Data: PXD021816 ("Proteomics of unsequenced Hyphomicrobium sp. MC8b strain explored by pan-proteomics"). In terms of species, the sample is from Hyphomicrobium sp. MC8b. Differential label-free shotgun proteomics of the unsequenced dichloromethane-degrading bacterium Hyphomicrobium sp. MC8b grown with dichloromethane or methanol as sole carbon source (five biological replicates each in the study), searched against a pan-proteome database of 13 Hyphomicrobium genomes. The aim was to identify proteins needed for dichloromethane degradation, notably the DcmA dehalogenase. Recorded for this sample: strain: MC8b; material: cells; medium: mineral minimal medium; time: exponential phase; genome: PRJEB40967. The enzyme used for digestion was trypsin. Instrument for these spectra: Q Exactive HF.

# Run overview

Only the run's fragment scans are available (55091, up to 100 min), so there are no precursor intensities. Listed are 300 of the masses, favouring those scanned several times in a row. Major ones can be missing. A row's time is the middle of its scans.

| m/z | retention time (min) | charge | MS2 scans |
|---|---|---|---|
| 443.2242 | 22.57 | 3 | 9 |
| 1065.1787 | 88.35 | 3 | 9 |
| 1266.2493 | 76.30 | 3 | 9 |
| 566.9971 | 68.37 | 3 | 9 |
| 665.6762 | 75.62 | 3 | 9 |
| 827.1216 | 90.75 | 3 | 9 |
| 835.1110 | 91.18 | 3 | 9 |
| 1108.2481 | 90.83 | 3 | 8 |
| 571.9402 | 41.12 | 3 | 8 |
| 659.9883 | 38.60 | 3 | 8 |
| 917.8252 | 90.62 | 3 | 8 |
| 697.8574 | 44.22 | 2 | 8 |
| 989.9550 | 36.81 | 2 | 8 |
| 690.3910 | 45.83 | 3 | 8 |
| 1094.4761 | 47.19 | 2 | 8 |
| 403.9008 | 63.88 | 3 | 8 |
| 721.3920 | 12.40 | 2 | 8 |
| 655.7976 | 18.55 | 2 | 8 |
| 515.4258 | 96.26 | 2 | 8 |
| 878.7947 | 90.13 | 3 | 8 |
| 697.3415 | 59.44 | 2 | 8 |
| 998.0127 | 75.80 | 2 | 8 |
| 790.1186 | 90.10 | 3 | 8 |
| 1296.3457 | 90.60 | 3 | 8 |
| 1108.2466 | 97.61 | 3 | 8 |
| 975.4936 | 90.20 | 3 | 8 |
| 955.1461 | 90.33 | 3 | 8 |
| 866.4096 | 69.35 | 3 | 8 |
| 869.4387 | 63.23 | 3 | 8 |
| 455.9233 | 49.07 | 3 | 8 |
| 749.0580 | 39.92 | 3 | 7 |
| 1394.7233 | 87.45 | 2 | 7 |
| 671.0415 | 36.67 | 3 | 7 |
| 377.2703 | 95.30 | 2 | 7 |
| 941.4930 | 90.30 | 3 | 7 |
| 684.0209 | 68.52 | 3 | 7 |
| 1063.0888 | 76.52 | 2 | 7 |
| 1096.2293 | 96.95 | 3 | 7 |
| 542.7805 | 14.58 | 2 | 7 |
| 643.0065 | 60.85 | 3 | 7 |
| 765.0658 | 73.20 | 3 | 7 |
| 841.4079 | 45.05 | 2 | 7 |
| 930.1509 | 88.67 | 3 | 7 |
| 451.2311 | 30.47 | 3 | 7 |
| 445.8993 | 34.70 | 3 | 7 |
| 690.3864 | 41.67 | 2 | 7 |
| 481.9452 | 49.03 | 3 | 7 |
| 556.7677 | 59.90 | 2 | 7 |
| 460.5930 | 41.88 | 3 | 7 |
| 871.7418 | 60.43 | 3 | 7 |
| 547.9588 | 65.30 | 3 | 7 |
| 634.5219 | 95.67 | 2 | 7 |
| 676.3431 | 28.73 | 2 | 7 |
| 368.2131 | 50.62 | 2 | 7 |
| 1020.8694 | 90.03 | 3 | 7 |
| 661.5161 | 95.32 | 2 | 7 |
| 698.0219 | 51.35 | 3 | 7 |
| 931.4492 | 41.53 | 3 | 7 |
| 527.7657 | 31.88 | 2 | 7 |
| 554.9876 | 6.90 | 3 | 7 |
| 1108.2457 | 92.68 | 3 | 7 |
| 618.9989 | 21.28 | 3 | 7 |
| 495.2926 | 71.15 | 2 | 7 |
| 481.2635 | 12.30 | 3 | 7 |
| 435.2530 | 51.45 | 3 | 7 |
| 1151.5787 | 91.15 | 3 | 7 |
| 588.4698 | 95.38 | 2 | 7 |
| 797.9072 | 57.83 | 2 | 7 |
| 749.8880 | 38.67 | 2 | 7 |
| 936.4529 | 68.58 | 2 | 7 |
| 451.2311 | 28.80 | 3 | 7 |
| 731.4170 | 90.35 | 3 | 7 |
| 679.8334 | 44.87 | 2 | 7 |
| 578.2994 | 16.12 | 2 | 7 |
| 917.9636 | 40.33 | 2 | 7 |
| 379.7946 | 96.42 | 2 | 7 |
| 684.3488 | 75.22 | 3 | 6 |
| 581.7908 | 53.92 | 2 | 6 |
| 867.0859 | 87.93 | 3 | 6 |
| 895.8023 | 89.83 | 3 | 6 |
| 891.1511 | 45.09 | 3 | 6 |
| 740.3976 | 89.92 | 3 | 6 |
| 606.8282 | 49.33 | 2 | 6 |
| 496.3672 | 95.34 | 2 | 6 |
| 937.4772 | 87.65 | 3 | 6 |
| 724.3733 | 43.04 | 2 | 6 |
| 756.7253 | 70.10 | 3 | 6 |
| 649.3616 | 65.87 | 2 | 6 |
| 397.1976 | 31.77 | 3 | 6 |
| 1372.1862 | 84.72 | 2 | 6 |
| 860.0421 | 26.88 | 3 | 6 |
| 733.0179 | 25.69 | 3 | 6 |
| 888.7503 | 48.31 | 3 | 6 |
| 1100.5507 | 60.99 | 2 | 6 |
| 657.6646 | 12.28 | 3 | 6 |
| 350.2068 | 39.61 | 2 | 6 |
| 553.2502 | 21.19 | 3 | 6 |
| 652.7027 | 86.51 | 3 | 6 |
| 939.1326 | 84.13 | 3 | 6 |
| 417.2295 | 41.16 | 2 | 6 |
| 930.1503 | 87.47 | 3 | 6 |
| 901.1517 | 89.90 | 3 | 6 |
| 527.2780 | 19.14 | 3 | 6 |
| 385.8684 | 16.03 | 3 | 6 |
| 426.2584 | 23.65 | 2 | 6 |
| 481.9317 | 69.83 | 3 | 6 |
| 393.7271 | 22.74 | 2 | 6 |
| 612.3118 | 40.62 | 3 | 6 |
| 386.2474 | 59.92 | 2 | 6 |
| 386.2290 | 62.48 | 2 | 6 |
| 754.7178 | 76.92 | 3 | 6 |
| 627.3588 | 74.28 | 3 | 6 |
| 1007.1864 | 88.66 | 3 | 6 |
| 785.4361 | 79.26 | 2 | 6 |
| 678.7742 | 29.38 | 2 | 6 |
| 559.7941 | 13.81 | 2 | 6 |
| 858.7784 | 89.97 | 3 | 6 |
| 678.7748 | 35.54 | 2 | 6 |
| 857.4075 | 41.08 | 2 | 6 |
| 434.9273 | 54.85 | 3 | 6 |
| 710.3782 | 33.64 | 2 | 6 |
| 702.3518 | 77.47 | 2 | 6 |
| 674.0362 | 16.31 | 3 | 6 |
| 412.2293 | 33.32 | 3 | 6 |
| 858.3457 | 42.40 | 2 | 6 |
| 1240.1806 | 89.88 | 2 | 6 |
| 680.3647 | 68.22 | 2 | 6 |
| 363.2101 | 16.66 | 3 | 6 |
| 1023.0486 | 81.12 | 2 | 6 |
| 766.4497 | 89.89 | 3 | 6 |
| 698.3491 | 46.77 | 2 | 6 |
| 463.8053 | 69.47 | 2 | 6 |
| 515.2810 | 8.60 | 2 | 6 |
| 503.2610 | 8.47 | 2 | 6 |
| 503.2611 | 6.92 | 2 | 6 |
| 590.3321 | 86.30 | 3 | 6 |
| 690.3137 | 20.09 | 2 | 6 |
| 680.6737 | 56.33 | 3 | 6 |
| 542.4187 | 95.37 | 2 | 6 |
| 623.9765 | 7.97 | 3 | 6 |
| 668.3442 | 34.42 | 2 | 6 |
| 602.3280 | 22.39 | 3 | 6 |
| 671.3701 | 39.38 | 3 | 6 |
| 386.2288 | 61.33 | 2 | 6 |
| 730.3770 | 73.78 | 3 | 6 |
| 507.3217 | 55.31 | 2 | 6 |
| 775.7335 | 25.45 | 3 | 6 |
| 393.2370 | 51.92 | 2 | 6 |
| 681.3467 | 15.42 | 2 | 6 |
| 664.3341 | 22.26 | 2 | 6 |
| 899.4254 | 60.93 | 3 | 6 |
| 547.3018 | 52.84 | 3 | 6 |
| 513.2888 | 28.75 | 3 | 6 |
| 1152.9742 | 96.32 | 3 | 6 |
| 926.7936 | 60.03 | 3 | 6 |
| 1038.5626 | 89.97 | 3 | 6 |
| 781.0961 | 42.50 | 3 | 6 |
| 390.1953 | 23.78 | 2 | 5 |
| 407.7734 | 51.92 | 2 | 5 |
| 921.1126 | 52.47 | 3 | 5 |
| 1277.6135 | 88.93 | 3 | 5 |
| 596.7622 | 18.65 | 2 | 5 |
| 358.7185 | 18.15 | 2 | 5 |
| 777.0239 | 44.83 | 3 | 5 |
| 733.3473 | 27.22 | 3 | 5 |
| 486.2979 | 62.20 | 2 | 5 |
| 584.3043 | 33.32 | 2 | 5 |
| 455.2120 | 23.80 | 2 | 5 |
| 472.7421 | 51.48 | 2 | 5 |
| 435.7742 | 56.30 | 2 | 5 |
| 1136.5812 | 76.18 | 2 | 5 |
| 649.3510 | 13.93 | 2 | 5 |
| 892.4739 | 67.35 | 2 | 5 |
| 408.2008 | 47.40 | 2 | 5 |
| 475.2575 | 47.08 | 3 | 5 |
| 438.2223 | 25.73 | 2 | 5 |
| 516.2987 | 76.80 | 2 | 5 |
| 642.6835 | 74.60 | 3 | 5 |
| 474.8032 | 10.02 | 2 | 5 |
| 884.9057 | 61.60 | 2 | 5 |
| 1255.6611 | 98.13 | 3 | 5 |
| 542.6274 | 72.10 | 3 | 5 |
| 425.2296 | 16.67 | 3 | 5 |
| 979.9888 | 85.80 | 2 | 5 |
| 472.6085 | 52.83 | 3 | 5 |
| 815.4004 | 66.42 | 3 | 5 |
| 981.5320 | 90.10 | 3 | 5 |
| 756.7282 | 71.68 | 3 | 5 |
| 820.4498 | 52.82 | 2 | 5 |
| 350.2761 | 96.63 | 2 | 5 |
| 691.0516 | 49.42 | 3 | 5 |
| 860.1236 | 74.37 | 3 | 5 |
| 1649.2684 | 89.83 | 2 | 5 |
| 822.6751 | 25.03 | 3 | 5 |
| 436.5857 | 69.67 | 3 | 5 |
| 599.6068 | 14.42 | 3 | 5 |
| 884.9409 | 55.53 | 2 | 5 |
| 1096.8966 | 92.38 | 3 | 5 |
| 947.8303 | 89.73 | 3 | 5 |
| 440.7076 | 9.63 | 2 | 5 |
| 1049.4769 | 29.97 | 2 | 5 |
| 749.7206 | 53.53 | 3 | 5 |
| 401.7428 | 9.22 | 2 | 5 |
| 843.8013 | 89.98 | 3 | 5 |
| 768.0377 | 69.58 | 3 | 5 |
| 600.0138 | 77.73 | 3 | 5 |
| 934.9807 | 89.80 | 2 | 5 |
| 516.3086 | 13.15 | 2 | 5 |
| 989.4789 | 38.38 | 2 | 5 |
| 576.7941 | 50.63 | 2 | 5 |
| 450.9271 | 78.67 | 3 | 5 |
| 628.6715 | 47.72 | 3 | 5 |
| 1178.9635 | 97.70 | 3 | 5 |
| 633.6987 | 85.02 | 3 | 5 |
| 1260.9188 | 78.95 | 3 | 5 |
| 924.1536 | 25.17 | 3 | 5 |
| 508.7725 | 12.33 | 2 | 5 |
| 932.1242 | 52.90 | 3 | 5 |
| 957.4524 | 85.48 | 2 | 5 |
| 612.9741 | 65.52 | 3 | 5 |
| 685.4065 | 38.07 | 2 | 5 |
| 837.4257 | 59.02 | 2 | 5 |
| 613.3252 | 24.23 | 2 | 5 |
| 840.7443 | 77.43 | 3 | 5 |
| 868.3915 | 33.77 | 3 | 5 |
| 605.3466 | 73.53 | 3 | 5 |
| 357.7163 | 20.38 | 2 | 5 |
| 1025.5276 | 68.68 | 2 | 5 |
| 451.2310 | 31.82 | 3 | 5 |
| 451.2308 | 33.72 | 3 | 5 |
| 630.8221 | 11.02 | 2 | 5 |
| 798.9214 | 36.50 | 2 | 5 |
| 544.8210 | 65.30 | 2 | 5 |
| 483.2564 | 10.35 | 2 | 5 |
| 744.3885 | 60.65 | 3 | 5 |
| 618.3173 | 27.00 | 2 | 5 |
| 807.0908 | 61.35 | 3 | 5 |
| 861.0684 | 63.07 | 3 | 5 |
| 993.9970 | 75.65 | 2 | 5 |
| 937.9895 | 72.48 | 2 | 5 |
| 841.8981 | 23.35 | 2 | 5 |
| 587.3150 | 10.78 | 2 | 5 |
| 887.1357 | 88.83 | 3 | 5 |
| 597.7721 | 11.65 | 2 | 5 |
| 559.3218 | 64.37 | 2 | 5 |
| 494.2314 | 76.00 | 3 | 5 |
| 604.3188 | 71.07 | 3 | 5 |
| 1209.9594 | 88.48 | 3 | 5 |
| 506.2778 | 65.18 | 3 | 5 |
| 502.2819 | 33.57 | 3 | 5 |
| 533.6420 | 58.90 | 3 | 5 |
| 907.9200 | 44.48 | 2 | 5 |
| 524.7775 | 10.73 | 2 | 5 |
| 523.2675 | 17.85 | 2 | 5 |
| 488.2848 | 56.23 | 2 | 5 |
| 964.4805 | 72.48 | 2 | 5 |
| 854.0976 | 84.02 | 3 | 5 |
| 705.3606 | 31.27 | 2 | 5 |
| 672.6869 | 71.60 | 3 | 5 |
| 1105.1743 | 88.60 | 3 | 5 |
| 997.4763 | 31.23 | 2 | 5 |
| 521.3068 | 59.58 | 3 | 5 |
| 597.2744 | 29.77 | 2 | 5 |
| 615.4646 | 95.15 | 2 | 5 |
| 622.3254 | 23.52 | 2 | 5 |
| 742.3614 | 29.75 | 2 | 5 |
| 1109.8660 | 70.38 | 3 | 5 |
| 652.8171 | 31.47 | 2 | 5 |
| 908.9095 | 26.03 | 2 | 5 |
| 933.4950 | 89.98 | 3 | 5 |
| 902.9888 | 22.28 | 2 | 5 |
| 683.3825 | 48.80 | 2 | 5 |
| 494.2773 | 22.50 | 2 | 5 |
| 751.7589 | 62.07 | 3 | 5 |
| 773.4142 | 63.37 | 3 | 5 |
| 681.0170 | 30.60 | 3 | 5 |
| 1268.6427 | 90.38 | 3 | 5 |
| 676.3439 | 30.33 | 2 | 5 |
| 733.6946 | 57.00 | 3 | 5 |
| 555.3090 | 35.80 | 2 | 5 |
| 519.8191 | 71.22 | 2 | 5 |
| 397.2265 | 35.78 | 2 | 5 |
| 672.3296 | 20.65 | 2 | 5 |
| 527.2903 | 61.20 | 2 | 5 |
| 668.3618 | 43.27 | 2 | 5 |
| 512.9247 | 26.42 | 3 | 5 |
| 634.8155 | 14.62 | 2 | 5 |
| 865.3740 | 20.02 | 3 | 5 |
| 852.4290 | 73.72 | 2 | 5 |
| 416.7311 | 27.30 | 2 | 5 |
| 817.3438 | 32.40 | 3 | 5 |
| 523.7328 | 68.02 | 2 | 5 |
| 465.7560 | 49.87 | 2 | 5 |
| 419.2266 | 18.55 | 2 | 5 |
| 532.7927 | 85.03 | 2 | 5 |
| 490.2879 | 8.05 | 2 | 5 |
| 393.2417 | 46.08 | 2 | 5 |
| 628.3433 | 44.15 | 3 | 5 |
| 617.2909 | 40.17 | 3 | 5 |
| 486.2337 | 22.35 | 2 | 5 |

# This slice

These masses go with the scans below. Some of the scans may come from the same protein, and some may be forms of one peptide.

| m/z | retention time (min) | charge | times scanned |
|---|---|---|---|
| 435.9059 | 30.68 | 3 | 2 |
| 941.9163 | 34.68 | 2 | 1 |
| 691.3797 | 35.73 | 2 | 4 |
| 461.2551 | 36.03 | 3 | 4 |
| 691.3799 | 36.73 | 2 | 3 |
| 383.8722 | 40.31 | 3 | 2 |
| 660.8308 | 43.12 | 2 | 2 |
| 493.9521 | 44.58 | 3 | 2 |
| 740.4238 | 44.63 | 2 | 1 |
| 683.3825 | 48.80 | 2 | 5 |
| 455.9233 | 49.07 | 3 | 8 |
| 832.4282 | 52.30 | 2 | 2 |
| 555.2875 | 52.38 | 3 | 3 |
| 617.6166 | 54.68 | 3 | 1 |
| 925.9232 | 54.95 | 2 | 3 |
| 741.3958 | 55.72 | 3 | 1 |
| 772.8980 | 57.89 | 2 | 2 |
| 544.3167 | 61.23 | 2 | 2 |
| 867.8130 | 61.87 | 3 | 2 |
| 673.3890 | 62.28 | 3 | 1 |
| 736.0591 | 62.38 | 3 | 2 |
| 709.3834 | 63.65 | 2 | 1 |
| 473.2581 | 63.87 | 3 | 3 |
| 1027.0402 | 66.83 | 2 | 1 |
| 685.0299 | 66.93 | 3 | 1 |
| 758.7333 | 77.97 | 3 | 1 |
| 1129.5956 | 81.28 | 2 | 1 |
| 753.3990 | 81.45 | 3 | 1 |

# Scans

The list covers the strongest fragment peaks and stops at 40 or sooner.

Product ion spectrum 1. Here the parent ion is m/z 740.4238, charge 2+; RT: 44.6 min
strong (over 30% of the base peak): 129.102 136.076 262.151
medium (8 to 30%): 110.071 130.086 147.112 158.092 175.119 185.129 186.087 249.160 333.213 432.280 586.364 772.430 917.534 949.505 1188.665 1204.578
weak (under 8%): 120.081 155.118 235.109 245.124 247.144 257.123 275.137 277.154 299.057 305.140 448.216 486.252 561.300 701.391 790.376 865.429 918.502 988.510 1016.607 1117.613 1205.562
Best hit: KYATVGDTIVVSVK (confidence 99%)
Annotated peaks: 129.102 -> y1-H2O+; 136.076 -> immonium Y; 147.112 -> y1+; 917.534 -> y9+; 432.280 -> y4+; 1188.665 -> y12+; 949.505 -> b9+; 130.086 -> y1-NH3+; 333.213 -> y3+; 1016.607 -> y10+; 275.137 -> b2-NH3+

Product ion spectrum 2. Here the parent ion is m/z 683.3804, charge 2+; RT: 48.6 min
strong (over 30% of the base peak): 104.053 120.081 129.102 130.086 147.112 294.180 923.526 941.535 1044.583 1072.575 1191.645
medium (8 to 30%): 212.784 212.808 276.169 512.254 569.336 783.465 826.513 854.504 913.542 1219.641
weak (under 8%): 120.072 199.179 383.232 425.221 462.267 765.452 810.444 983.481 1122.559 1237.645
Best hit: IIRGELTASMFK (confidence 99%)
Annotated peaks: 120.081 -> immonium F; 1044.583 -> a10+; 941.535 -> b9+; 129.102 -> y1-H2O+; 147.112 -> y1+; 294.180 -> y2+; 130.086 -> y1-NH3+; 1072.575 -> b10+; 104.053 -> immonium M; 1191.645 -> a11+; 923.526 -> b9-H2O+; 854.504 -> b8+; 913.542 -> a9+; 1219.641 -> b11+; 276.169 -> y2-H2O+; 569.336 -> b5+; 826.513 -> a8+; 783.465 -> b7+; 512.254 -> y4+; 765.452 -> b7-H2O+; 199.179 -> a2+; 425.221 -> y3+; 983.481 -> y9+; 1122.559 -> y10-NH3+; 462.267 -> b9-H2O++; 383.232 -> b7-H2O++

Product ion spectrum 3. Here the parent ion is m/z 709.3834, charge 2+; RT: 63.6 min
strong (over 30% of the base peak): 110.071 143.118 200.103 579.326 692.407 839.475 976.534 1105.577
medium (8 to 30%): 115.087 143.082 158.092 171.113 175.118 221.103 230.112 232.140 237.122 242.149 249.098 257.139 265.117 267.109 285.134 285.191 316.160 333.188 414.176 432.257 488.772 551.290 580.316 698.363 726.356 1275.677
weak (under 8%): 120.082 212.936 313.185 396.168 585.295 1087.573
Best hit: AAGIEHFIFVTGR (confidence 99%)
Annotated peaks: 839.475 -> y7+; 692.407 -> y6+; 976.534 -> y8+; 110.071 -> immonium H; 579.326 -> y5+; 1105.577 -> y9+; 143.118 -> int GI-CO; 200.103 -> b3+; 285.191 -> a4+; 285.134 -> int HF; 267.109 -> int EH; 175.118 -> y1+; 171.113 -> int GI; 333.188 -> y3+; 488.772 -> y8++; 143.082 -> b2+; 249.098 -> int EH-H2O; 242.149 -> int AGI; 414.176 -> int EHF; 115.087 -> a2+; 726.356 -> b7+; 698.363 -> a7+; 257.139 -> int HF-CO; 432.257 -> y4+; 316.160 -> y3-NH3+; 232.140 -> y2+; 158.092 -> y1-NH3+; 1275.677 -> y11+; 396.168 -> int EHF-H2O; 120.082 -> immonium F; 1087.573 -> y9-H2O+; 313.185 -> b4+

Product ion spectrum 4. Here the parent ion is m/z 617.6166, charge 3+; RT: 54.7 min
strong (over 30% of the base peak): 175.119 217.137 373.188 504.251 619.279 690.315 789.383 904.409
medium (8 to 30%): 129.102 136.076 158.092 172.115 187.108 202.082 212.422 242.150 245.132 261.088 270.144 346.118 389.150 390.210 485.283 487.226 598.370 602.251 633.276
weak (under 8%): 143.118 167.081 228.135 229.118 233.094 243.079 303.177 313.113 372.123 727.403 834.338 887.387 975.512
Best hit: MIQMESNLDVADNSGAR (confidence 99%)
Annotated peaks: 690.315 -> y7+; 504.251 -> y5+; 217.137 -> a2+; 619.279 -> y6+; 373.188 -> b3+; 789.383 -> y8+; 904.409 -> y9+; 175.119 -> y1+; 202.082 -> int SN; 487.226 -> y5-NH3+; 390.210 -> y4+; 158.092 -> y1-NH3+; 245.132 -> b2+; 602.251 -> y6-NH3+; 242.150 -> int IQ; 389.150 -> int QME; 633.276 -> b5+; 261.088 -> int ME; 303.177 -> y3+; 834.338 -> b7+; 229.118 -> int LD; 243.079 -> int ME-H2O; 233.094 -> int ME-CO; 228.135 -> int NL; 887.387 -> y9-NH3+

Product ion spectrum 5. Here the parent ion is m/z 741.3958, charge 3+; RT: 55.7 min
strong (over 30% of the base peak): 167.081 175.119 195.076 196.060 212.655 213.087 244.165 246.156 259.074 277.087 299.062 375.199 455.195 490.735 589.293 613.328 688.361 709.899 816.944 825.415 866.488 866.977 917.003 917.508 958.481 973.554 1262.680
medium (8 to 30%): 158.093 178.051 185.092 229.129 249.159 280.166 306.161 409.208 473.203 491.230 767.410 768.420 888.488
Best hit: EM[Oxidation]LTVVDRPVLQHVVDEAR (confidence 90%)
Annotated peaks: 917.508 -> y16++ isotope; 246.156 -> y2+; 375.199 -> y3+; 259.074 -> b2-H2O+; 175.119 -> y1+; 917.003 -> y16++; 709.899 -> y12++; 816.944 -> y14++; 866.977 -> b15++; 973.554 -> y17++; 589.293 -> y5+; 688.361 -> y6+; 825.415 -> y7+; 277.087 -> b2+; 1262.680 -> y11+; 213.087 -> b2-CH4SO+; 866.488 -> y15++; 473.203 -> b4-H2O+; 158.093 -> y1-NH3+; 229.129 -> y2-NH3+; 767.410 -> y13++

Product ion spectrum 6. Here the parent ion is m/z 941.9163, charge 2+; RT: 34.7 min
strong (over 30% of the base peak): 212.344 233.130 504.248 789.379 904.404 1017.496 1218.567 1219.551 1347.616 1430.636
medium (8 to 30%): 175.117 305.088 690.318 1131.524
Against scan 4, this peptide measures about 31.99 Da heavier. Shared peaks include that scan's y1+, y5+, y7+, y8+ and y9+.
Best hit: M[Oxidation]IQM[Oxidation]ESNLDVADNSGAR (confidence 99%)
Annotated peaks: 1218.567 -> y12+; 504.248 -> y5+; 233.130 -> a2+; 789.379 -> y8+; 904.404 -> y9+; 1017.496 -> y10+; 1347.616 -> y13+; 1430.636 -> y14-CH4SO+; 1131.524 -> y11+; 690.318 -> y7+; 175.117 -> y1+

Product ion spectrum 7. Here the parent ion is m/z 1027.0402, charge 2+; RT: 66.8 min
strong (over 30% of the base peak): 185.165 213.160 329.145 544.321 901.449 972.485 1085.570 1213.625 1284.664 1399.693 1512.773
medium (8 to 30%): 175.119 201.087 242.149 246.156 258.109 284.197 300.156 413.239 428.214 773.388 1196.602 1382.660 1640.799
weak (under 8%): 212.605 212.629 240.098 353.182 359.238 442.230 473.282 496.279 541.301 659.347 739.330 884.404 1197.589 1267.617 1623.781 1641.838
Best hit: LVAEQLDAQLAQNDANLAR (confidence 99%)
Annotated peaks: 972.485 -> y9+; 1399.693 -> y13+; 1085.570 -> y10+; 1284.664 -> y12+; 544.321 -> y5+; 1512.773 -> y14+; 901.449 -> y8+; 185.165 -> a2+; 213.160 -> b2+; 329.145 -> int AEQ; 1213.625 -> y11+; 773.388 -> y7+; 175.119 -> y1+; 201.087 -> int AE; 284.197 -> b3+; 246.156 -> y2+; 1196.602 -> y11-NH3+; 258.109 -> int EQ; 413.239 -> b4+; 1382.660 -> y13-NH3+; 428.214 -> int VAEQ; 300.156 -> int VAE; 242.149 -> int QL; 240.098 -> int EQ-H2O; 473.282 -> y4+; 659.347 -> y6+; 359.238 -> y3+; 442.230 -> int AEQL; 541.301 -> b5+

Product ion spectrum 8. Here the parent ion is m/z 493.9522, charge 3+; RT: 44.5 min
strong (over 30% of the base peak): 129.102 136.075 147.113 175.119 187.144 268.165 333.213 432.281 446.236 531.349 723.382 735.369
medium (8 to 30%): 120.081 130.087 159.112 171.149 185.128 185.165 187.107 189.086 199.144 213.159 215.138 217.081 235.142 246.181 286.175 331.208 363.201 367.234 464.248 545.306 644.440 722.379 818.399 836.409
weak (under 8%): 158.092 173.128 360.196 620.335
Same neutral mass as scan 1, at another charge and at about the same time. The peaks in common include that scan's y1+, y3+ and y4+.
Best hit: KYATVGDTIVVSVK (confidence 99%)
Annotated peaks: 531.349 -> y5+; 136.075 -> immonium Y; 129.102 -> y1-H2O+; 333.213 -> y3+; 147.113 -> y1+; 432.281 -> y4+; 268.165 -> int VVS-H2O; 446.236 -> b4-H2O+; 187.144 -> int TI-CO; 735.369 -> b7+; 286.175 -> int VVS; 246.181 -> y2+; 130.087 -> y1-NH3+; 199.144 -> int VV; 644.440 -> y6+; 171.149 -> int VV-CO; 159.112 -> int VS-CO; 818.399 -> b8-H2O+; 464.248 -> b4+; 189.086 -> int DT-CO; 213.159 -> int IV; 545.306 -> b5-H2O+; 185.165 -> int IV-CO; 217.081 -> int DT; 836.409 -> b8+; 215.138 -> int TI; 363.201 -> b3+; 187.107 -> int VS; 620.335 -> b6+

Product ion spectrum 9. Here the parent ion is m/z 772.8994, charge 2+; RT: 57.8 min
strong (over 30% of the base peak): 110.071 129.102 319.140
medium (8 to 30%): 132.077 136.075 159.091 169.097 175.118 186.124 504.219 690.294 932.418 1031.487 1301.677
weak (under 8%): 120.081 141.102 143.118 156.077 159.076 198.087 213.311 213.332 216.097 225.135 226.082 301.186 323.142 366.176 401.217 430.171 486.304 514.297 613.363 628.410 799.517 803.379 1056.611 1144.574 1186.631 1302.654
Best hit: no peptide assigned

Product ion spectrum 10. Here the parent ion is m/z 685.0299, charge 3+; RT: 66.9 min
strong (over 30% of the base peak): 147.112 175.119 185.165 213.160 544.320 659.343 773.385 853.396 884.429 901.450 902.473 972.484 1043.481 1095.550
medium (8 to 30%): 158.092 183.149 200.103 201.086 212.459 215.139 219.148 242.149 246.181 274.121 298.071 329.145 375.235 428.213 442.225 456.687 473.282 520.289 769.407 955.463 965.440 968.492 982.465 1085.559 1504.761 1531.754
Same neutral mass as scan 7, in a different charge state and at about the same time. Recurring here: that scan's y1+, y4+, y5+, y6+, y7+, y8+, y9+ and y10+.
Best hit: LVAEQLDAQLAQNDANLAR (confidence 99%)
Annotated peaks: 175.119 -> y1+; 544.320 -> y5+; 185.165 -> a2+; 773.385 -> y7+; 901.450 -> y8+; 972.484 -> y9+; 213.160 -> b2+; 884.429 -> y8-NH3+; 659.343 -> y6+; 329.145 -> int AEQ; 1085.559 -> y10+; 769.407 -> b7+; 200.103 -> int AQ; 201.086 -> int AE; 442.225 -> y8-H2O++; 473.282 -> y4+; 242.149 -> int QL; 158.092 -> y1-NH3+; 955.463 -> y9-NH3+; 428.213 -> int VAEQ; 968.492 -> b9+

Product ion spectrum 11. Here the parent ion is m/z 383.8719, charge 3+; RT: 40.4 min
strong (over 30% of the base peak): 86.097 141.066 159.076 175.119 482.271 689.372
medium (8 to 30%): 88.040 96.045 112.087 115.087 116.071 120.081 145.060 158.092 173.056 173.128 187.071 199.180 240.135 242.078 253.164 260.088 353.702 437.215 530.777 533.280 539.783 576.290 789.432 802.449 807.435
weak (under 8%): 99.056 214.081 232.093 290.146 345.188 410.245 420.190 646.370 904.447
Best hit: ADGSLIRFDR (confidence 99%)
Annotated peaks: 86.097 -> immonium L/I; 175.119 -> y1+; 482.271 -> y8++; 689.372 -> y5-NH3+; 159.076 -> a2+; 576.290 -> y4-NH3+; 112.087 -> immonium R-NH3; 437.215 -> y3+; 187.071 -> b2+; 539.783 -> y9++; 145.060 -> int GS; 260.088 -> int DGS; 158.092 -> y1-NH3+; 353.702 -> y5++; 802.449 -> y6-NH3+; 242.078 -> int DGS-H2O; 173.056 -> int DG; 530.777 -> y9-H2O++; 88.040 -> immonium D; 120.081 -> immonium F; 420.190 -> y3-NH3+; 290.146 -> y2+; 345.188 -> y5-NH3++; 410.245 -> y6++

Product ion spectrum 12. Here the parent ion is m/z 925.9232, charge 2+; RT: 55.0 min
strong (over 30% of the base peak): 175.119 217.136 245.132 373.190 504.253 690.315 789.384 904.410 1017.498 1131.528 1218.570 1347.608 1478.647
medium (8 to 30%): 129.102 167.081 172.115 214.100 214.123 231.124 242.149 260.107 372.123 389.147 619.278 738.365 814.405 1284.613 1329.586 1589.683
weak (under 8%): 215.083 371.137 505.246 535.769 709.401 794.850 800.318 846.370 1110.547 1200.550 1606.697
Same neutral mass as scan 4, in a different charge state and at about the same time. The peaks in common include scan 4's b2+, b3+, y1+, y5+, y6+, y7+, y8+ and y9+.
Best hit: MIQMESNLDVADNSGAR (confidence 99%)
Annotated peaks: 1218.570 -> y12+; 904.410 -> y9+; 789.384 -> y8+; 217.136 -> a2+; 504.253 -> y5+; 373.190 -> b3+; 690.315 -> y7+; 1478.647 -> y14+; 1131.528 -> y11+; 1017.498 -> y10+; 175.119 -> y1+; 245.132 -> b2+; 619.278 -> y6+; 1329.586 -> b12-H2O+; 242.149 -> int IQ; 1589.683 -> y15-NH3+; 260.107 -> int QM; 389.147 -> int QME; 1606.697 -> y15+; 1200.550 -> y12-H2O+; 794.850 -> y15-H2O++; 371.137 -> int QME-H2O

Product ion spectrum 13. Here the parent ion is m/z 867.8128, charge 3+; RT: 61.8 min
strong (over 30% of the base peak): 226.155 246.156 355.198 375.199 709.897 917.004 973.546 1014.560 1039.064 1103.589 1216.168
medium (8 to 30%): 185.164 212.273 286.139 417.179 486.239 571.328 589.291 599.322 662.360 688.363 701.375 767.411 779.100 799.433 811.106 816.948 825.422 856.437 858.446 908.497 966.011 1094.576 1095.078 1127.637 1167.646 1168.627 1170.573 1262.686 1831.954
Compared with scan 5, this peptide measures about 379.25 Da heavier. Recurring here: scan 5's y6+, y7+, y11+, y12++, y13++, y14++, y16++ and y17++.
Best hit: AVPKEMLTVVDRPVLQHVVDEAR (confidence 99%)
Annotated peaks: 1103.589 -> y19++; 917.004 -> y16++; 226.155 -> int PK; 1039.064 -> y18++; 973.546 -> y17++; 375.199 -> y3+; 709.897 -> y12++; 246.156 -> y2+; 1216.168 -> y21++; 355.198 -> int PKE; 1262.686 -> y11+; 1095.078 -> y19-NH3++; 816.948 -> y14++; 599.322 -> int PKEML; 811.106 -> y21+++; 825.422 -> y7+; 908.497 -> y16-NH3++; 1094.576 -> y19-H2O++; 486.239 -> int PKEM; 688.363 -> y6+; 589.291 -> y5+; 767.411 -> y13++

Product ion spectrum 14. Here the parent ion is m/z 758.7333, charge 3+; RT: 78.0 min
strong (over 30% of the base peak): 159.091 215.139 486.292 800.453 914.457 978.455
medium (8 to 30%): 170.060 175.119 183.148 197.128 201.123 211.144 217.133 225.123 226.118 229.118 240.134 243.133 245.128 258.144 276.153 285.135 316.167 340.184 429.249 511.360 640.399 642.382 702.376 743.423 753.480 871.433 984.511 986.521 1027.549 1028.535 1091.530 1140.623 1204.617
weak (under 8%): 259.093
Best hit: EIVGNEPFALLLPDM[Oxidation]LHHGR (confidence 45%); or EIVGNEPFALLLPDM[Oxidation]IHHGR (confidence 45%)
Annotated peaks, taking the likeliest candidate: 914.457 -> y8-CH4SO+; 215.139 -> a2+; 978.455 -> y8+; 175.119 -> y1+; 243.133 -> b2+; 1140.623 -> y10-CH4SO+; 1091.530 -> y9+; 702.376 -> y6-CH4SO+; 1204.617 -> y10+; 225.123 -> b2-H2O+

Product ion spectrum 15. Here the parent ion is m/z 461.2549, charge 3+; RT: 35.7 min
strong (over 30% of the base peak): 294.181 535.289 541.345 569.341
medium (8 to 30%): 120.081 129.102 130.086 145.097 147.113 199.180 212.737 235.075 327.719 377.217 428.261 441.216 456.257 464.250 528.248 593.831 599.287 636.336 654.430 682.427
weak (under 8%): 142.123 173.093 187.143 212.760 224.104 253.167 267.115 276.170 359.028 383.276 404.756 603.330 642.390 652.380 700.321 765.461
Compared with scan 2, this peptide measures about 16.00 Da heavier. The peaks in common include that scan's b5+, y1+ and y2+. Shifted by that mass: scan 2's y3+ to 441.216, y4+ to 528.248.
Best hit: IIRGELTASM[Oxidation]FK (confidence 99%)
Annotated peaks: 569.341 -> b5+; 541.345 -> a5+; 535.289 -> y5-CH4SO+; 294.181 -> y2+; 464.250 -> y4-CH4SO+; 129.102 -> y1-H2O+; 120.081 -> immonium F; 456.257 -> int IRGE; 528.248 -> y4+; 654.430 -> a6+; 599.287 -> y5+; 147.113 -> y1+; 682.427 -> b6+; 636.336 -> y6-CH4SO+; 145.097 -> int TA-CO; 130.086 -> y1-NH3+; 199.180 -> a2+; 377.217 -> y3-CH4SO+; 235.075 -> int SM[Oxidation]; 441.216 -> y3+; 765.461 -> b7-H2O+; 383.276 -> b3+; 276.170 -> b5-H2O++; 173.093 -> int TA

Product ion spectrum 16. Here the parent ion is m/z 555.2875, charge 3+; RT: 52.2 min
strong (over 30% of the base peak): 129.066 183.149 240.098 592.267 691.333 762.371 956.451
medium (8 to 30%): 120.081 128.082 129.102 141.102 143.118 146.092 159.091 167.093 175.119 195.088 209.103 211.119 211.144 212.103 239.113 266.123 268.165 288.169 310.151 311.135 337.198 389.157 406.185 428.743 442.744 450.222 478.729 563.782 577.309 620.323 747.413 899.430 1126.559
Best hit: QQAPLGLGHAVWC[Carbamidomethyl]AR (confidence 99%)
Annotated peaks: 762.371 -> y6+; 691.333 -> y5+; 240.098 -> b2-NH3+; 592.267 -> y4+; 956.451 -> y8+; 183.149 -> int PL-CO; 175.119 -> y1+; 1126.559 -> y10+; 899.430 -> y7+; 747.413 -> b8-H2O+; 239.113 -> b2-H2O+; 268.165 -> int PLG; 310.151 -> b3-H2O+; 167.093 -> int GH-CO; 450.222 -> y7++; 577.309 -> b6-H2O+; 195.088 -> int GH; 406.185 -> y3+; 563.782 -> y10++; 478.729 -> y8++; 620.323 -> y11++; 389.157 -> y3-NH3+; 159.091 -> immonium W; 266.123 -> int GHA; 311.135 -> b3-NH3+; 209.103 -> int HA; 442.744 -> b9-H2O++; 211.144 -> int PL

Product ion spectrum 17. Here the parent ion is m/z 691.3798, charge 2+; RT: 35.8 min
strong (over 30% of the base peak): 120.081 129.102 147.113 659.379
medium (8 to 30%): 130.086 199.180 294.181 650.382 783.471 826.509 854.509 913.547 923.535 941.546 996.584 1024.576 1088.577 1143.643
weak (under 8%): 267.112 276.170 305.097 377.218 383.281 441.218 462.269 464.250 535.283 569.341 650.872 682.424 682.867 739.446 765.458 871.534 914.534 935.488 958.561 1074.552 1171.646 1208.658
The same neutral mass as scan 15, at another charge and at about the same time. Shared peaks include scan 15's b3+, b5+, b6+, y1+, y2+ and y3+.
Best hit: IIRGELTASM[Oxidation]FK (confidence 99%)
Annotated peaks: 659.379 -> prec-CH4SO++; 120.081 -> immonium F; 129.102 -> y1-H2O+; 147.113 -> y1+; 294.181 -> y2+; 1024.576 -> b10-CH4SO+; 941.546 -> b9+; 130.086 -> y1-NH3+; 854.509 -> b8+; 923.535 -> b9-H2O+; 913.547 -> a9+; 826.509 -> a8+; 783.471 -> b7+; 1088.577 -> b10+; 199.180 -> a2+; 377.218 -> y3-CH4SO+; 1171.646 -> b11-CH4SO+; 569.341 -> b5+; 464.250 -> y4-CH4SO+; 462.269 -> b9-H2O++; 682.424 -> b6+; 765.458 -> b7-H2O+; 935.488 -> y9-CH4SO+; 276.170 -> y2-H2O+; 441.218 -> y3+; 682.867 -> prec-NH3++; 383.281 -> b3+

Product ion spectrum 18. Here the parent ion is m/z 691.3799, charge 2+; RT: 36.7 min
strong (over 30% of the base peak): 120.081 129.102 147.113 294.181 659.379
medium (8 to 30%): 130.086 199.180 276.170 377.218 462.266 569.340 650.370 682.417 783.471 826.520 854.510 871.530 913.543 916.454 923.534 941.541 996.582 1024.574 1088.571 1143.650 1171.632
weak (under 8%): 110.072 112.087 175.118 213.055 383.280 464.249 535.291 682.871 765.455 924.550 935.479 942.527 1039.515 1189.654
The same precursor as scan 17. Shared peaks include scan 17's b5+, b6+, b7+, b8+, b9+, b10+, y1+ and y2+.
Best hit: IIRGELTASM[Oxidation]FK (confidence 99%)
Annotated peaks: 659.379 -> prec-CH4SO++; 129.102 -> y1-H2O+; 120.081 -> immonium F; 147.113 -> y1+; 294.181 -> y2+; 130.086 -> y1-NH3+; 1024.574 -> b10-CH4SO+; 941.541 -> b9+; 854.510 -> b8+; 913.543 -> a9+; 923.534 -> b9-H2O+; 682.417 -> b6+; 569.340 -> b5+; 783.471 -> b7+; 276.170 -> y2-H2O+; 199.180 -> a2+; 377.218 -> y3-CH4SO+; 1088.571 -> b10+; 462.266 -> b9-H2O++; 935.479 -> y9-CH4SO+; 464.249 -> y4-CH4SO+; 765.455 -> b7-H2O+; 682.871 -> prec-NH3++; 535.291 -> y5-CH4SO+; 112.087 -> immonium R-NH3; 383.280 -> b3+

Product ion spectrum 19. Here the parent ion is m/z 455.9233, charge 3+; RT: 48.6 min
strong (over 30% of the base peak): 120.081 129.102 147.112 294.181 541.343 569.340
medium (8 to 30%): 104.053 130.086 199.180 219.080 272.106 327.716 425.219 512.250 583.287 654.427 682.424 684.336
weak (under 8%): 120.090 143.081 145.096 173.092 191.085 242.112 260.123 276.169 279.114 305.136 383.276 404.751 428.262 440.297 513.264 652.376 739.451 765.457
Same neutral mass as scan 2, in a different charge state and at about the same time. Recurring here: that scan's b5+, y1+, y2+, y3+ and y4+.
Best hit: IIRGELTASMFK (confidence 99%)
Annotated peaks: 569.340 -> b5+; 294.181 -> y2+; 541.343 -> a5+; 147.112 -> y1+; 120.081 -> immonium F; 129.102 -> y1-H2O+; 130.086 -> y1-NH3+; 583.287 -> y5+; 512.250 -> y4+; 682.424 -> b6+; 104.053 -> immonium M; 199.180 -> a2+; 654.427 -> a6+; 684.336 -> y6+; 219.080 -> int SM; 425.219 -> y3+; 191.085 -> int SM-CO; 383.276 -> b3+; 145.096 -> int TA-CO; 260.123 -> int TAS; 765.457 -> b7-H2O+; 173.092 -> int TA; 276.169 -> b5-H2O++; 440.297 -> b4+; 279.114 -> int MF; 242.112 -> int TAS-H2O

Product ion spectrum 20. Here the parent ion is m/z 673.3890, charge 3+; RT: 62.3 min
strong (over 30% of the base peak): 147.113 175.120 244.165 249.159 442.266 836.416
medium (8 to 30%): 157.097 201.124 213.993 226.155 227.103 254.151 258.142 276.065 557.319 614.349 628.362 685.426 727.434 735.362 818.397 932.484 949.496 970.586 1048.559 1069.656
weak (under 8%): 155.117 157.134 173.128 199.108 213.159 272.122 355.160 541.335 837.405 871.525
Relative to scan 8, this peptide measures about 538.31 Da heavier. Recurring here: that scan's b7+, b8+ and y1+. Shifted by that mass: scan 8's y3+ to 871.525 (y8+ here), y4+ to 970.586 (y9+ here), y5+ to 1069.656 (y10+ here).
Best hit: KYATVGDTIVVSVKEAIPK (confidence 99%)
Annotated peaks: 244.165 -> y2+; 836.416 -> b8+; 442.266 -> int KEAI; 147.113 -> y1+; 226.155 -> y2-H2O+; 949.496 -> b9+; 970.586 -> y9+; 1069.656 -> y10+; 818.397 -> b8-H2O+; 157.097 -> int VG; 1048.559 -> b10+; 685.426 -> y6+; 258.142 -> int KE; 735.362 -> b7+; 557.319 -> y5+; 201.124 -> int TV; 932.484 -> b9-NH3+; 871.525 -> y8+; 173.128 -> int TV-CO; 213.159 -> int IV; 272.122 -> int VGD

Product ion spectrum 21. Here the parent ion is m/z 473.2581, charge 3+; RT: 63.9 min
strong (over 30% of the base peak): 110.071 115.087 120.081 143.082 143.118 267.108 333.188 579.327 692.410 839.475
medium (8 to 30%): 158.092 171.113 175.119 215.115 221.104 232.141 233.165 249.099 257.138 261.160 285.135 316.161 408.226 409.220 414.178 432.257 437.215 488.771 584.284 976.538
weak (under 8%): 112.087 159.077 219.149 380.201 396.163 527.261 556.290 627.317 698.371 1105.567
The same neutral mass as scan 3, at another charge and at about the same time. Recurring here: that scan's y2+, y3+, y4+, y5+, y6+, y7+, y8+ and y8++.
Best hit: AAGIEHFIFVTGR (confidence 99%)
Annotated peaks: 115.087 -> a2+; 110.071 -> immonium H; 839.475 -> y7+; 692.410 -> y6+; 579.327 -> y5+; 120.081 -> immonium F; 143.082 -> b2+; 143.118 -> int GI-CO; 333.188 -> y3+; 267.108 -> int EH; 249.099 -> int EH-H2O; 175.119 -> y1+; 432.257 -> y4+; 316.161 -> y3-NH3+; 976.538 -> y8+; 285.135 -> int HF; 158.092 -> y1-NH3+; 261.160 -> int FI; 414.178 -> int EHF; 488.771 -> y8++; 437.215 -> int GIEH; 257.138 -> int HF-CO; 233.165 -> int FI-CO; 232.141 -> y2+; 171.113 -> int GI; 408.226 -> int FIF; 215.115 -> y2-NH3+; 527.261 -> int IEHF; 159.077 -> int TG; 112.087 -> immonium R-NH3

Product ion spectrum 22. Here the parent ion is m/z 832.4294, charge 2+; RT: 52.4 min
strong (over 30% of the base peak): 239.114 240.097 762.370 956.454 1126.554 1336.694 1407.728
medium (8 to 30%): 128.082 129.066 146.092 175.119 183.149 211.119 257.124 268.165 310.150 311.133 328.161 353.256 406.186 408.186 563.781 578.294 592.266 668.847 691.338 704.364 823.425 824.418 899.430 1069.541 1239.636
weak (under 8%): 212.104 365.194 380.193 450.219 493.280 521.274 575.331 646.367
Same neutral mass as scan 16, at another charge and at about the same time. Recurring here: scan 16's y4+, y5+, y6+, y7+, y7++, y8+, y10+ and y10++.
Best hit: QQAPLGLGHAVWC[Carbamidomethyl]AR (confidence 99%)
Annotated peaks: 1336.694 -> y12+; 956.454 -> y8+; 240.097 -> b2-NH3+; 1126.554 -> y10+; 239.114 -> b2-H2O+; 762.370 -> y6+; 1407.728 -> y13+; 592.266 -> y4+; 899.430 -> y7+; 310.150 -> b3-H2O+; 311.133 -> b3-NH3+; 691.338 -> y5+; 257.124 -> b2+; 668.847 -> y12++; 268.165 -> int PLG; 1239.636 -> y11+; 823.425 -> prec-H2O++; 328.161 -> b3+; 175.119 -> y1+; 1069.541 -> y9+; 406.186 -> y3+; 563.781 -> y10++; 408.186 -> b4-NH3+; 704.364 -> y13++; 578.294 -> b6-NH3+; 450.219 -> y7++; 521.274 -> b5-NH3+; 575.331 -> int PLGLGH; 365.194 -> int GLGH

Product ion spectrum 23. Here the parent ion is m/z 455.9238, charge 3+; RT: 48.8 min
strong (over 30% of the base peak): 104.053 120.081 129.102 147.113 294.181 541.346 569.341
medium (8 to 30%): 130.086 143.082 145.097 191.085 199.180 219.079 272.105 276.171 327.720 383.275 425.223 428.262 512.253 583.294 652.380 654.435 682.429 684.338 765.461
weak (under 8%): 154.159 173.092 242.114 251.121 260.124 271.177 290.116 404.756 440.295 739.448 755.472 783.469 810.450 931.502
Same precursor as scan 19 and at about the same time. The peaks in common include scan 19's b5+, b6+, y1+, y2+, y3+, y4+, y5+ and y6+.
Best hit: IIRGELTASMFK (confidence 99%)
Annotated peaks: 569.341 -> b5+; 294.181 -> y2+; 541.346 -> a5+; 120.081 -> immonium F; 129.102 -> y1-H2O+; 147.113 -> y1+; 104.053 -> immonium M; 583.294 -> y5+; 130.086 -> y1-NH3+; 512.253 -> y4+; 682.429 -> b6+; 272.105 -> int ASM-H2O; 145.097 -> int TA-CO; 191.085 -> int SM-CO; 765.461 -> b7-H2O+; 425.223 -> y3+; 199.180 -> a2+; 276.171 -> b5-H2O++; 219.079 -> int SM; 684.338 -> y6+; 383.275 -> b3+; 242.114 -> int TAS-H2O; 173.092 -> int TA; 440.295 -> b4+; 783.469 -> b7+; 260.124 -> int TAS; 290.116 -> int ASM

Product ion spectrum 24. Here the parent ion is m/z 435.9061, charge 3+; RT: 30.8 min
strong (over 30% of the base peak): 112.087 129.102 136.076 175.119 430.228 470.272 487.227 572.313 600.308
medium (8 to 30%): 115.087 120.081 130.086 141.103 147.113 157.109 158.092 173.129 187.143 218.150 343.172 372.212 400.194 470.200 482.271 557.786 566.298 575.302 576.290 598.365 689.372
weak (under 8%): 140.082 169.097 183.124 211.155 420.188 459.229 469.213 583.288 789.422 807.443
Relative to scan 11, this peptide measures about 156.10 Da heavier. Shared peaks include that scan's y1+ and y8++. Shifted by that mass: that scan's b2+ to 343.172 (b3+ here).
Best hit: RADGSLIRFDR (confidence 99%)
Annotated peaks: 175.119 -> y1+; 112.087 -> immonium R-NH3; 487.227 -> b5+; 600.308 -> b6+; 430.228 -> prec-NH3+++; 572.313 -> a6+; 576.290 -> y4-NH3+; 482.271 -> y8++; 689.372 -> y5-NH3+; 566.298 -> b10++; 343.172 -> b3+; 120.081 -> immonium F; 158.092 -> y1-NH3+; 575.302 -> y10++; 470.200 -> b5-NH3+; 157.109 -> y1-H2O+; 557.786 -> b10-NH3++; 400.194 -> b4+; 420.188 -> y3-NH3+; 583.288 -> b6-NH3+; 459.229 -> a5+; 469.213 -> b5-H2O+

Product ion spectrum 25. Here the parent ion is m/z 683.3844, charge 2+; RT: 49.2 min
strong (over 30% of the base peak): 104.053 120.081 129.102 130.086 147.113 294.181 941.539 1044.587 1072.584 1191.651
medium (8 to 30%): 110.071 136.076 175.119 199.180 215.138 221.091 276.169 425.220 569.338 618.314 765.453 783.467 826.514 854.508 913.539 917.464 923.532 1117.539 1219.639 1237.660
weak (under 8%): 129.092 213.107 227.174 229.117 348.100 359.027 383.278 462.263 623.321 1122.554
The same neutral mass as scan 23, at another charge and at about the same time. Shared peaks include scan 23's b3+, b5+, b7+, y1+, y2+ and y3+.
Best hit: IIRGELTASMFK (confidence 99%)
Annotated peaks: 120.081 -> immonium F; 129.102 -> y1-H2O+; 147.113 -> y1+; 1044.587 -> a10+; 294.181 -> y2+; 130.086 -> y1-NH3+; 941.539 -> b9+; 1072.584 -> b10+; 1191.651 -> a11+; 104.053 -> immonium M; 923.532 -> b9-H2O+; 854.508 -> b8+; 913.539 -> a9+; 199.180 -> a2+; 276.169 -> y2-H2O+; 826.514 -> a8+; 569.338 -> b5+; 425.220 -> y3+; 1219.639 -> b11+; 783.467 -> b7+; 765.453 -> b7-H2O+; 215.138 -> int LT; 383.278 -> b3+; 462.263 -> b9-H2O++; 1122.554 -> y10-NH3+; 227.174 -> b2+

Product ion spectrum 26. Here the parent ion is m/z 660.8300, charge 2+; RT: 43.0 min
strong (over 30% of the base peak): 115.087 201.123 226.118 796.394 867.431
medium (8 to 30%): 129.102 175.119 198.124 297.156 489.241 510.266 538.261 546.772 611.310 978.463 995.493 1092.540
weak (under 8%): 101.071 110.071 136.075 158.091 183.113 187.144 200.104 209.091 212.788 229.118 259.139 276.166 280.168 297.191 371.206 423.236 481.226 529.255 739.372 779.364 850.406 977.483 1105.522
Best hit: DLPQAGQTSFTR (confidence 99%)
Annotated peaks: 867.431 -> y8+; 226.118 -> int PQ; 796.394 -> y7+; 201.123 -> a2+; 995.493 -> y9+; 175.119 -> y1+; 978.463 -> y9-NH3+; 198.124 -> int PQ-CO; 1092.540 -> y10+; 297.156 -> int PQA; 611.310 -> y5+; 510.266 -> y4+; 546.772 -> y10++; 489.241 -> y9-H2O++; 538.261 -> y10-NH3++; 229.118 -> b2+; 739.372 -> y6+; 423.236 -> y3+; 158.091 -> y1-NH3+; 850.406 -> y8-NH3+; 259.139 -> y2-NH3+; 276.166 -> y2+; 101.071 -> immonium Q; 977.483 -> y9-H2O+; 779.364 -> y7-NH3+; 200.104 -> int QA

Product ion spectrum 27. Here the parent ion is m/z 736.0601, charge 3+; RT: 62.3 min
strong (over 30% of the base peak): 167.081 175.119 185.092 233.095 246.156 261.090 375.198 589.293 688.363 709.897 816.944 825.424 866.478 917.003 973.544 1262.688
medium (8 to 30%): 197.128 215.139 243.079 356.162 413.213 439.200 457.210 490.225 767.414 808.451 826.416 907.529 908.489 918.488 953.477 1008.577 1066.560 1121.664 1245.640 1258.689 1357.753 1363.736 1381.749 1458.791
Compared with scan 5, the neutral mass is about 16.01 Da lighter. The peaks in common include scan 5's y7+, y11+, y12++, y13++, y14++, y15++, y16++ and y17++.
Best hit: EMLTVVDRPVLQHVVDEAR (confidence 99%)
Annotated peaks: 917.003 -> y16++; 233.095 -> a2+; 246.156 -> y2+; 375.198 -> y3+; 261.090 -> b2+; 816.944 -> y14++; 866.478 -> y15++; 709.897 -> y12++; 973.544 -> y17++; 589.293 -> y5+; 688.363 -> y6+; 1262.688 -> y11+; 175.119 -> y1+; 825.424 -> y7+; 457.210 -> b4-H2O+; 490.225 -> y4+; 1381.749 -> b12+; 243.079 -> b2-H2O+; 767.414 -> y13++; 215.139 -> int LT; 197.128 -> int PV; 356.162 -> b3-H2O+; 908.489 -> y16-NH3++; 953.477 -> y8+; 413.213 -> y7++; 1363.736 -> b12-H2O+; 1066.560 -> y9+

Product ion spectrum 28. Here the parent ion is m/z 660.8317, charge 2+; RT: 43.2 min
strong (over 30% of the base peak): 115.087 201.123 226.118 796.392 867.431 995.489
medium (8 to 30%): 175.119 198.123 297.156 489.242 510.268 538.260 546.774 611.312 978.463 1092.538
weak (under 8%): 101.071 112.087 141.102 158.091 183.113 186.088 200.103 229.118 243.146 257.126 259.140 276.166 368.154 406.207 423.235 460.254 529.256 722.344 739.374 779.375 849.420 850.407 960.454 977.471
The same precursor as scan 26 and at about the same time. Recurring here: scan 26's y4+, y5+, y6+, y7+, y8+, y9+, y10+ and y10++.
Best hit: DLPQAGQTSFTR (confidence 99%)
Annotated peaks: 867.431 -> y8+; 226.118 -> int PQ; 796.392 -> y7+; 201.123 -> a2+; 995.489 -> y9+; 1092.538 -> y10+; 198.123 -> int PQ-CO; 297.156 -> int PQA; 978.463 -> y9-NH3+; 611.312 -> y5+; 175.119 -> y1+; 546.774 -> y10++; 489.242 -> y9-H2O++; 538.260 -> y10-NH3++; 510.268 -> y4+; 739.374 -> y6+; 229.118 -> b2+; 276.166 -> y2+; 849.420 -> y8-H2O+; 423.235 -> y3+; 850.407 -> y8-NH3+; 101.071 -> immonium Q; 259.140 -> y2-NH3+; 779.375 -> y7-NH3+; 977.471 -> y9-H2O+; 200.103 -> int QA; 722.344 -> y6-NH3+; 406.207 -> y3-NH3+; 158.091 -> y1-NH3+; 112.087 -> immonium R-NH3; 257.126 -> int QAG; 186.088 -> int GQ

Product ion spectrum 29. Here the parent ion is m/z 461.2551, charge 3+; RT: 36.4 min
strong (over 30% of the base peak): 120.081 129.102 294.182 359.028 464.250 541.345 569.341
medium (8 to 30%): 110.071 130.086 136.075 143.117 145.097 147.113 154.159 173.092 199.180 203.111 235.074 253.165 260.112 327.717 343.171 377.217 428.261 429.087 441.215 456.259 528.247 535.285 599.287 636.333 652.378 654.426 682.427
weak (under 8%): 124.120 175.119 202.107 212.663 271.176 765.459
Same precursor as scan 15. Recurring here: scan 15's b5+, b6+, y1+, y2+, y3+, y4+ and y5+.
Best hit: IIRGELTASM[Oxidation]FK (confidence 99%)
Annotated peaks: 569.341 -> b5+; 541.345 -> a5+; 120.081 -> immonium F; 294.182 -> y2+; 464.250 -> y4-CH4SO+; 129.102 -> y1-H2O+; 535.285 -> y5-CH4SO+; 528.247 -> y4+; 682.427 -> b6+; 147.113 -> y1+; 130.086 -> y1-NH3+; 599.287 -> y5+; 654.426 -> a6+; 456.259 -> int IRGE; 199.180 -> a2+; 636.333 -> y6-CH4SO+; 377.217 -> y3-CH4SO+; 441.215 -> y3+; 343.171 -> int RGE; 765.459 -> b7-H2O+

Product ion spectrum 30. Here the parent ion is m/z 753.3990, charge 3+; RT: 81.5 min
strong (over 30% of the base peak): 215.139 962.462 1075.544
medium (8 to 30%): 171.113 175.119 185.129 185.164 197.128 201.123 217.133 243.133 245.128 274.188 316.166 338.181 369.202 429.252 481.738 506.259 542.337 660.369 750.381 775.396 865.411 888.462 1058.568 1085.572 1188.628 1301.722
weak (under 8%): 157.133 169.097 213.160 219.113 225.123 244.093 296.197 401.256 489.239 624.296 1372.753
Best hit: EIVGNEPFALLLPDMLHHGR (confidence 50%); or EIVGNEPFALLLPDMIHHGR (confidence 50%)
Annotated peaks, taking the likeliest candidate: 962.462 -> y8+; 215.139 -> a2+; 1075.544 -> y9+; 316.166 -> int PFA; 1188.628 -> y10+; 750.381 -> y6+; 243.133 -> b2+; 175.119 -> y1+; 429.252 -> int PFAL; 245.128 -> int PF; 1301.722 -> y11+; 481.738 -> y8++; 217.133 -> int PF-CO; 185.164 -> int IV-CO; 506.259 -> y4+; 185.129 -> int AL; 542.337 -> int PFALL; 865.411 -> y7+; 369.202 -> y3+; 157.133 -> int AL-CO; 1372.753 -> y12+; 213.160 -> int IV; 225.123 -> b2-H2O+; 624.296 -> b6-H2O+; 489.239 -> y4-NH3+; 219.113 -> int FA; 244.093 -> int NE

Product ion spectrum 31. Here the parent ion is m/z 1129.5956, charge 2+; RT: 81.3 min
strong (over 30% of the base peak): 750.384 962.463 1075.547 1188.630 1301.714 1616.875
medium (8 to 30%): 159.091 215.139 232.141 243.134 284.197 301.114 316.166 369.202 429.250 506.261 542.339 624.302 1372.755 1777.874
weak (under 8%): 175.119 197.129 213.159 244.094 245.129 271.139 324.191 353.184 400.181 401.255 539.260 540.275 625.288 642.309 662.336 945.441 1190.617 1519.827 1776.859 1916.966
Best hit: EIVGNEPFALLLPDMLHHGR (confidence 50%); or EIVGNEPFALLLPDMIHHGR (confidence 50%)
Annotated peaks, taking the likeliest candidate: 962.463 -> y8+; 1616.875 -> y14+; 1075.547 -> y9+; 750.384 -> y6+; 1188.630 -> y10+; 1301.714 -> y11+; 243.134 -> b2+; 369.202 -> y3+; 316.166 -> int PFA; 624.302 -> b6-H2O+; 1372.755 -> y12+; 506.261 -> y4+; 215.139 -> a2+; 429.250 -> int PFAL; 232.141 -> y2+; 301.114 -> int GNE; 1519.827 -> y13+; 625.288 -> b6-NH3+; 271.139 -> int VGN; 175.119 -> y1+; 400.181 -> int VGNE; 213.159 -> int IV; 324.191 -> b3-H2O+; 642.309 -> b6+; 1916.966 -> y17+; 945.441 -> y8-NH3+; 245.129 -> int PF; 244.094 -> int NE

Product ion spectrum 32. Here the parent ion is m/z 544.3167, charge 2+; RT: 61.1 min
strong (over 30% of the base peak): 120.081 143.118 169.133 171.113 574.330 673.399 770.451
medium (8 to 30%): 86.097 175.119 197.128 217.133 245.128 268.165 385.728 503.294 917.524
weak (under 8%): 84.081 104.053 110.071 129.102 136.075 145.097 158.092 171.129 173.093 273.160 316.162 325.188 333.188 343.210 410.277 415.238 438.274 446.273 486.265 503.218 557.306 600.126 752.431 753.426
Best hit: AVFPVAGLGTR (confidence 99%)
Annotated peaks: 120.081 -> immonium F; 770.451 -> y8+; 574.330 -> y6+; 169.133 -> int PV-CO; 143.118 -> a2+; 673.399 -> y7+; 171.113 -> b2+; 503.294 -> y5+; 197.128 -> int PV; 385.728 -> y8++; 917.524 -> y9+; 217.133 -> int FP-CO; 245.128 -> int FP; 175.119 -> y1+; 268.165 -> int PVA; 86.097 -> immonium L/I; 333.188 -> y3+; 325.188 -> int PVAG; 753.426 -> y8-NH3+; 158.092 -> y1-NH3+; 486.265 -> y5-NH3+; 438.274 -> int PVAGL; 446.273 -> y4+; 316.162 -> y3-NH3+; 415.238 -> b4+; 557.306 -> y6-NH3+

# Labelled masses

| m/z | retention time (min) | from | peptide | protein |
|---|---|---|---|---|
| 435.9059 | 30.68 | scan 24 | RADGSLIRFDR | rplN |
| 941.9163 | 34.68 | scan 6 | M[Oxidation]IQM[Oxidation]ESNLDVADNSGAR | rplN |
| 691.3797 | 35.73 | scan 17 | IIRGELTASM[Oxidation]FK | - |
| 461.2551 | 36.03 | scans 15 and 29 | IIRGELTASM[Oxidation]FK | - |
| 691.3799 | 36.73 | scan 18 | IIRGELTASM[Oxidation]FK | - |
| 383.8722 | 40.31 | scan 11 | ADGSLIRFDR | rplN |
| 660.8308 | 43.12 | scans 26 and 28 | DLPQAGQTSFTR | UTP--glucose-1-phosphate uridylyltransferase (A0A1I7MWC3) |
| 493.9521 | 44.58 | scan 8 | KYATVGDTIVVSVK | rplN |
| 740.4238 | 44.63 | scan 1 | KYATVGDTIVVSVK | rplN |
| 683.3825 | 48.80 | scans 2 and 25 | IIRGELTASMFK | - |
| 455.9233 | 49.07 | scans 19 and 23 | IIRGELTASMFK | - |
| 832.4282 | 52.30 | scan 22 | QQAPLGLGHAVWC[Carbamidomethyl]AR | a variant or close relative of UTP--glucose-1-phosphate uridylyltransferase (A0A1I7MWC3) |
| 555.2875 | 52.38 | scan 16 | QQAPLGLGHAVWC[Carbamidomethyl]AR | a variant or close relative of UTP--glucose-1-phosphate uridylyltransferase (A0A1I7MWC3) |
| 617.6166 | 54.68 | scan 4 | MIQMESNLDVADNSGAR | rplN |
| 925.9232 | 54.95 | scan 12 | MIQMESNLDVADNSGAR | rplN |
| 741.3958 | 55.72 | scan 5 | EM[Oxidation]LTVVDRPVLQHVVDEAR | UTP--glucose-1-phosphate uridylyltransferase (A0A1I7MWC3) |
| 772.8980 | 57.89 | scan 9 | no label | - |
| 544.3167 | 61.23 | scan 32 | AVFPVAGLGTR | UTP--glucose-1-phosphate uridylyltransferase (A0A1I7MWC3) |
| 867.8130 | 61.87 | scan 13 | AVPKEMLTVVDRPVLQHVVDEAR | UTP--glucose-1-phosphate uridylyltransferase (A0A1I7MWC3) |
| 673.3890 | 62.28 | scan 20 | KYATVGDTIVVSVKEAIPK | rplN |
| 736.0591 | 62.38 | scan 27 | EMLTVVDRPVLQHVVDEAR | UTP--glucose-1-phosphate uridylyltransferase (A0A1I7MWC3) |
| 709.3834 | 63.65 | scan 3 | AAGIEHFIFVTGR | UTP--glucose-1-phosphate uridylyltransferase (A0A1I7MWC3) |
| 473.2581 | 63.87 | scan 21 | AAGIEHFIFVTGR | UTP--glucose-1-phosphate uridylyltransferase (A0A1I7MWC3) |
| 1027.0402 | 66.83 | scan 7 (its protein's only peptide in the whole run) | LVAEQLDAQLAQNDANLAR | RND family efflux transporter, MFP subunit (A0A1I7NQG0) (rests on one peptide) |
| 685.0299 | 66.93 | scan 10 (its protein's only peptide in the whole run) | LVAEQLDAQLAQNDANLAR | RND family efflux transporter, MFP subunit (A0A1I7NQG0) (rests on one peptide) |
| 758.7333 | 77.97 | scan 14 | EIVGNEPFALLLPDM[Oxidation]LHHGR (I or L uncertain) | a variant or close relative of UTP--glucose-1-phosphate uridylyltransferase (A0A1I7MWC3) |
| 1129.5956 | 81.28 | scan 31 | EIVGNEPFALLLPDMLHHGR (I or L uncertain) | a variant or close relative of UTP--glucose-1-phosphate uridylyltransferase (A0A1I7MWC3) |
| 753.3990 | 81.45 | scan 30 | EIVGNEPFALLLPDMLHHGR (I or L uncertain) | a variant or close relative of UTP--glucose-1-phosphate uridylyltransferase (A0A1I7MWC3) |

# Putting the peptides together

- Scans 1, 4, 6, 8, 11, 12, 20 and 24: 5 peptides of Large ribosomal subunit protein uL14 (rplN, A0A1I7NCR9, Hyphomicrobium facile). These scans cover residues 1-17, 31-49 and 71-81 of its 122 residues.
- Scans 3, 5, 13, 14, 16, 21, 22, 26, 27, 28, 30, 31 and 32: 7 peptides of UTP--glucose-1-phosphate uridylyltransferase (SAMN04488557_0563, A0A1I7MWC3, Hyphomicrobium facile) or of its close relatives.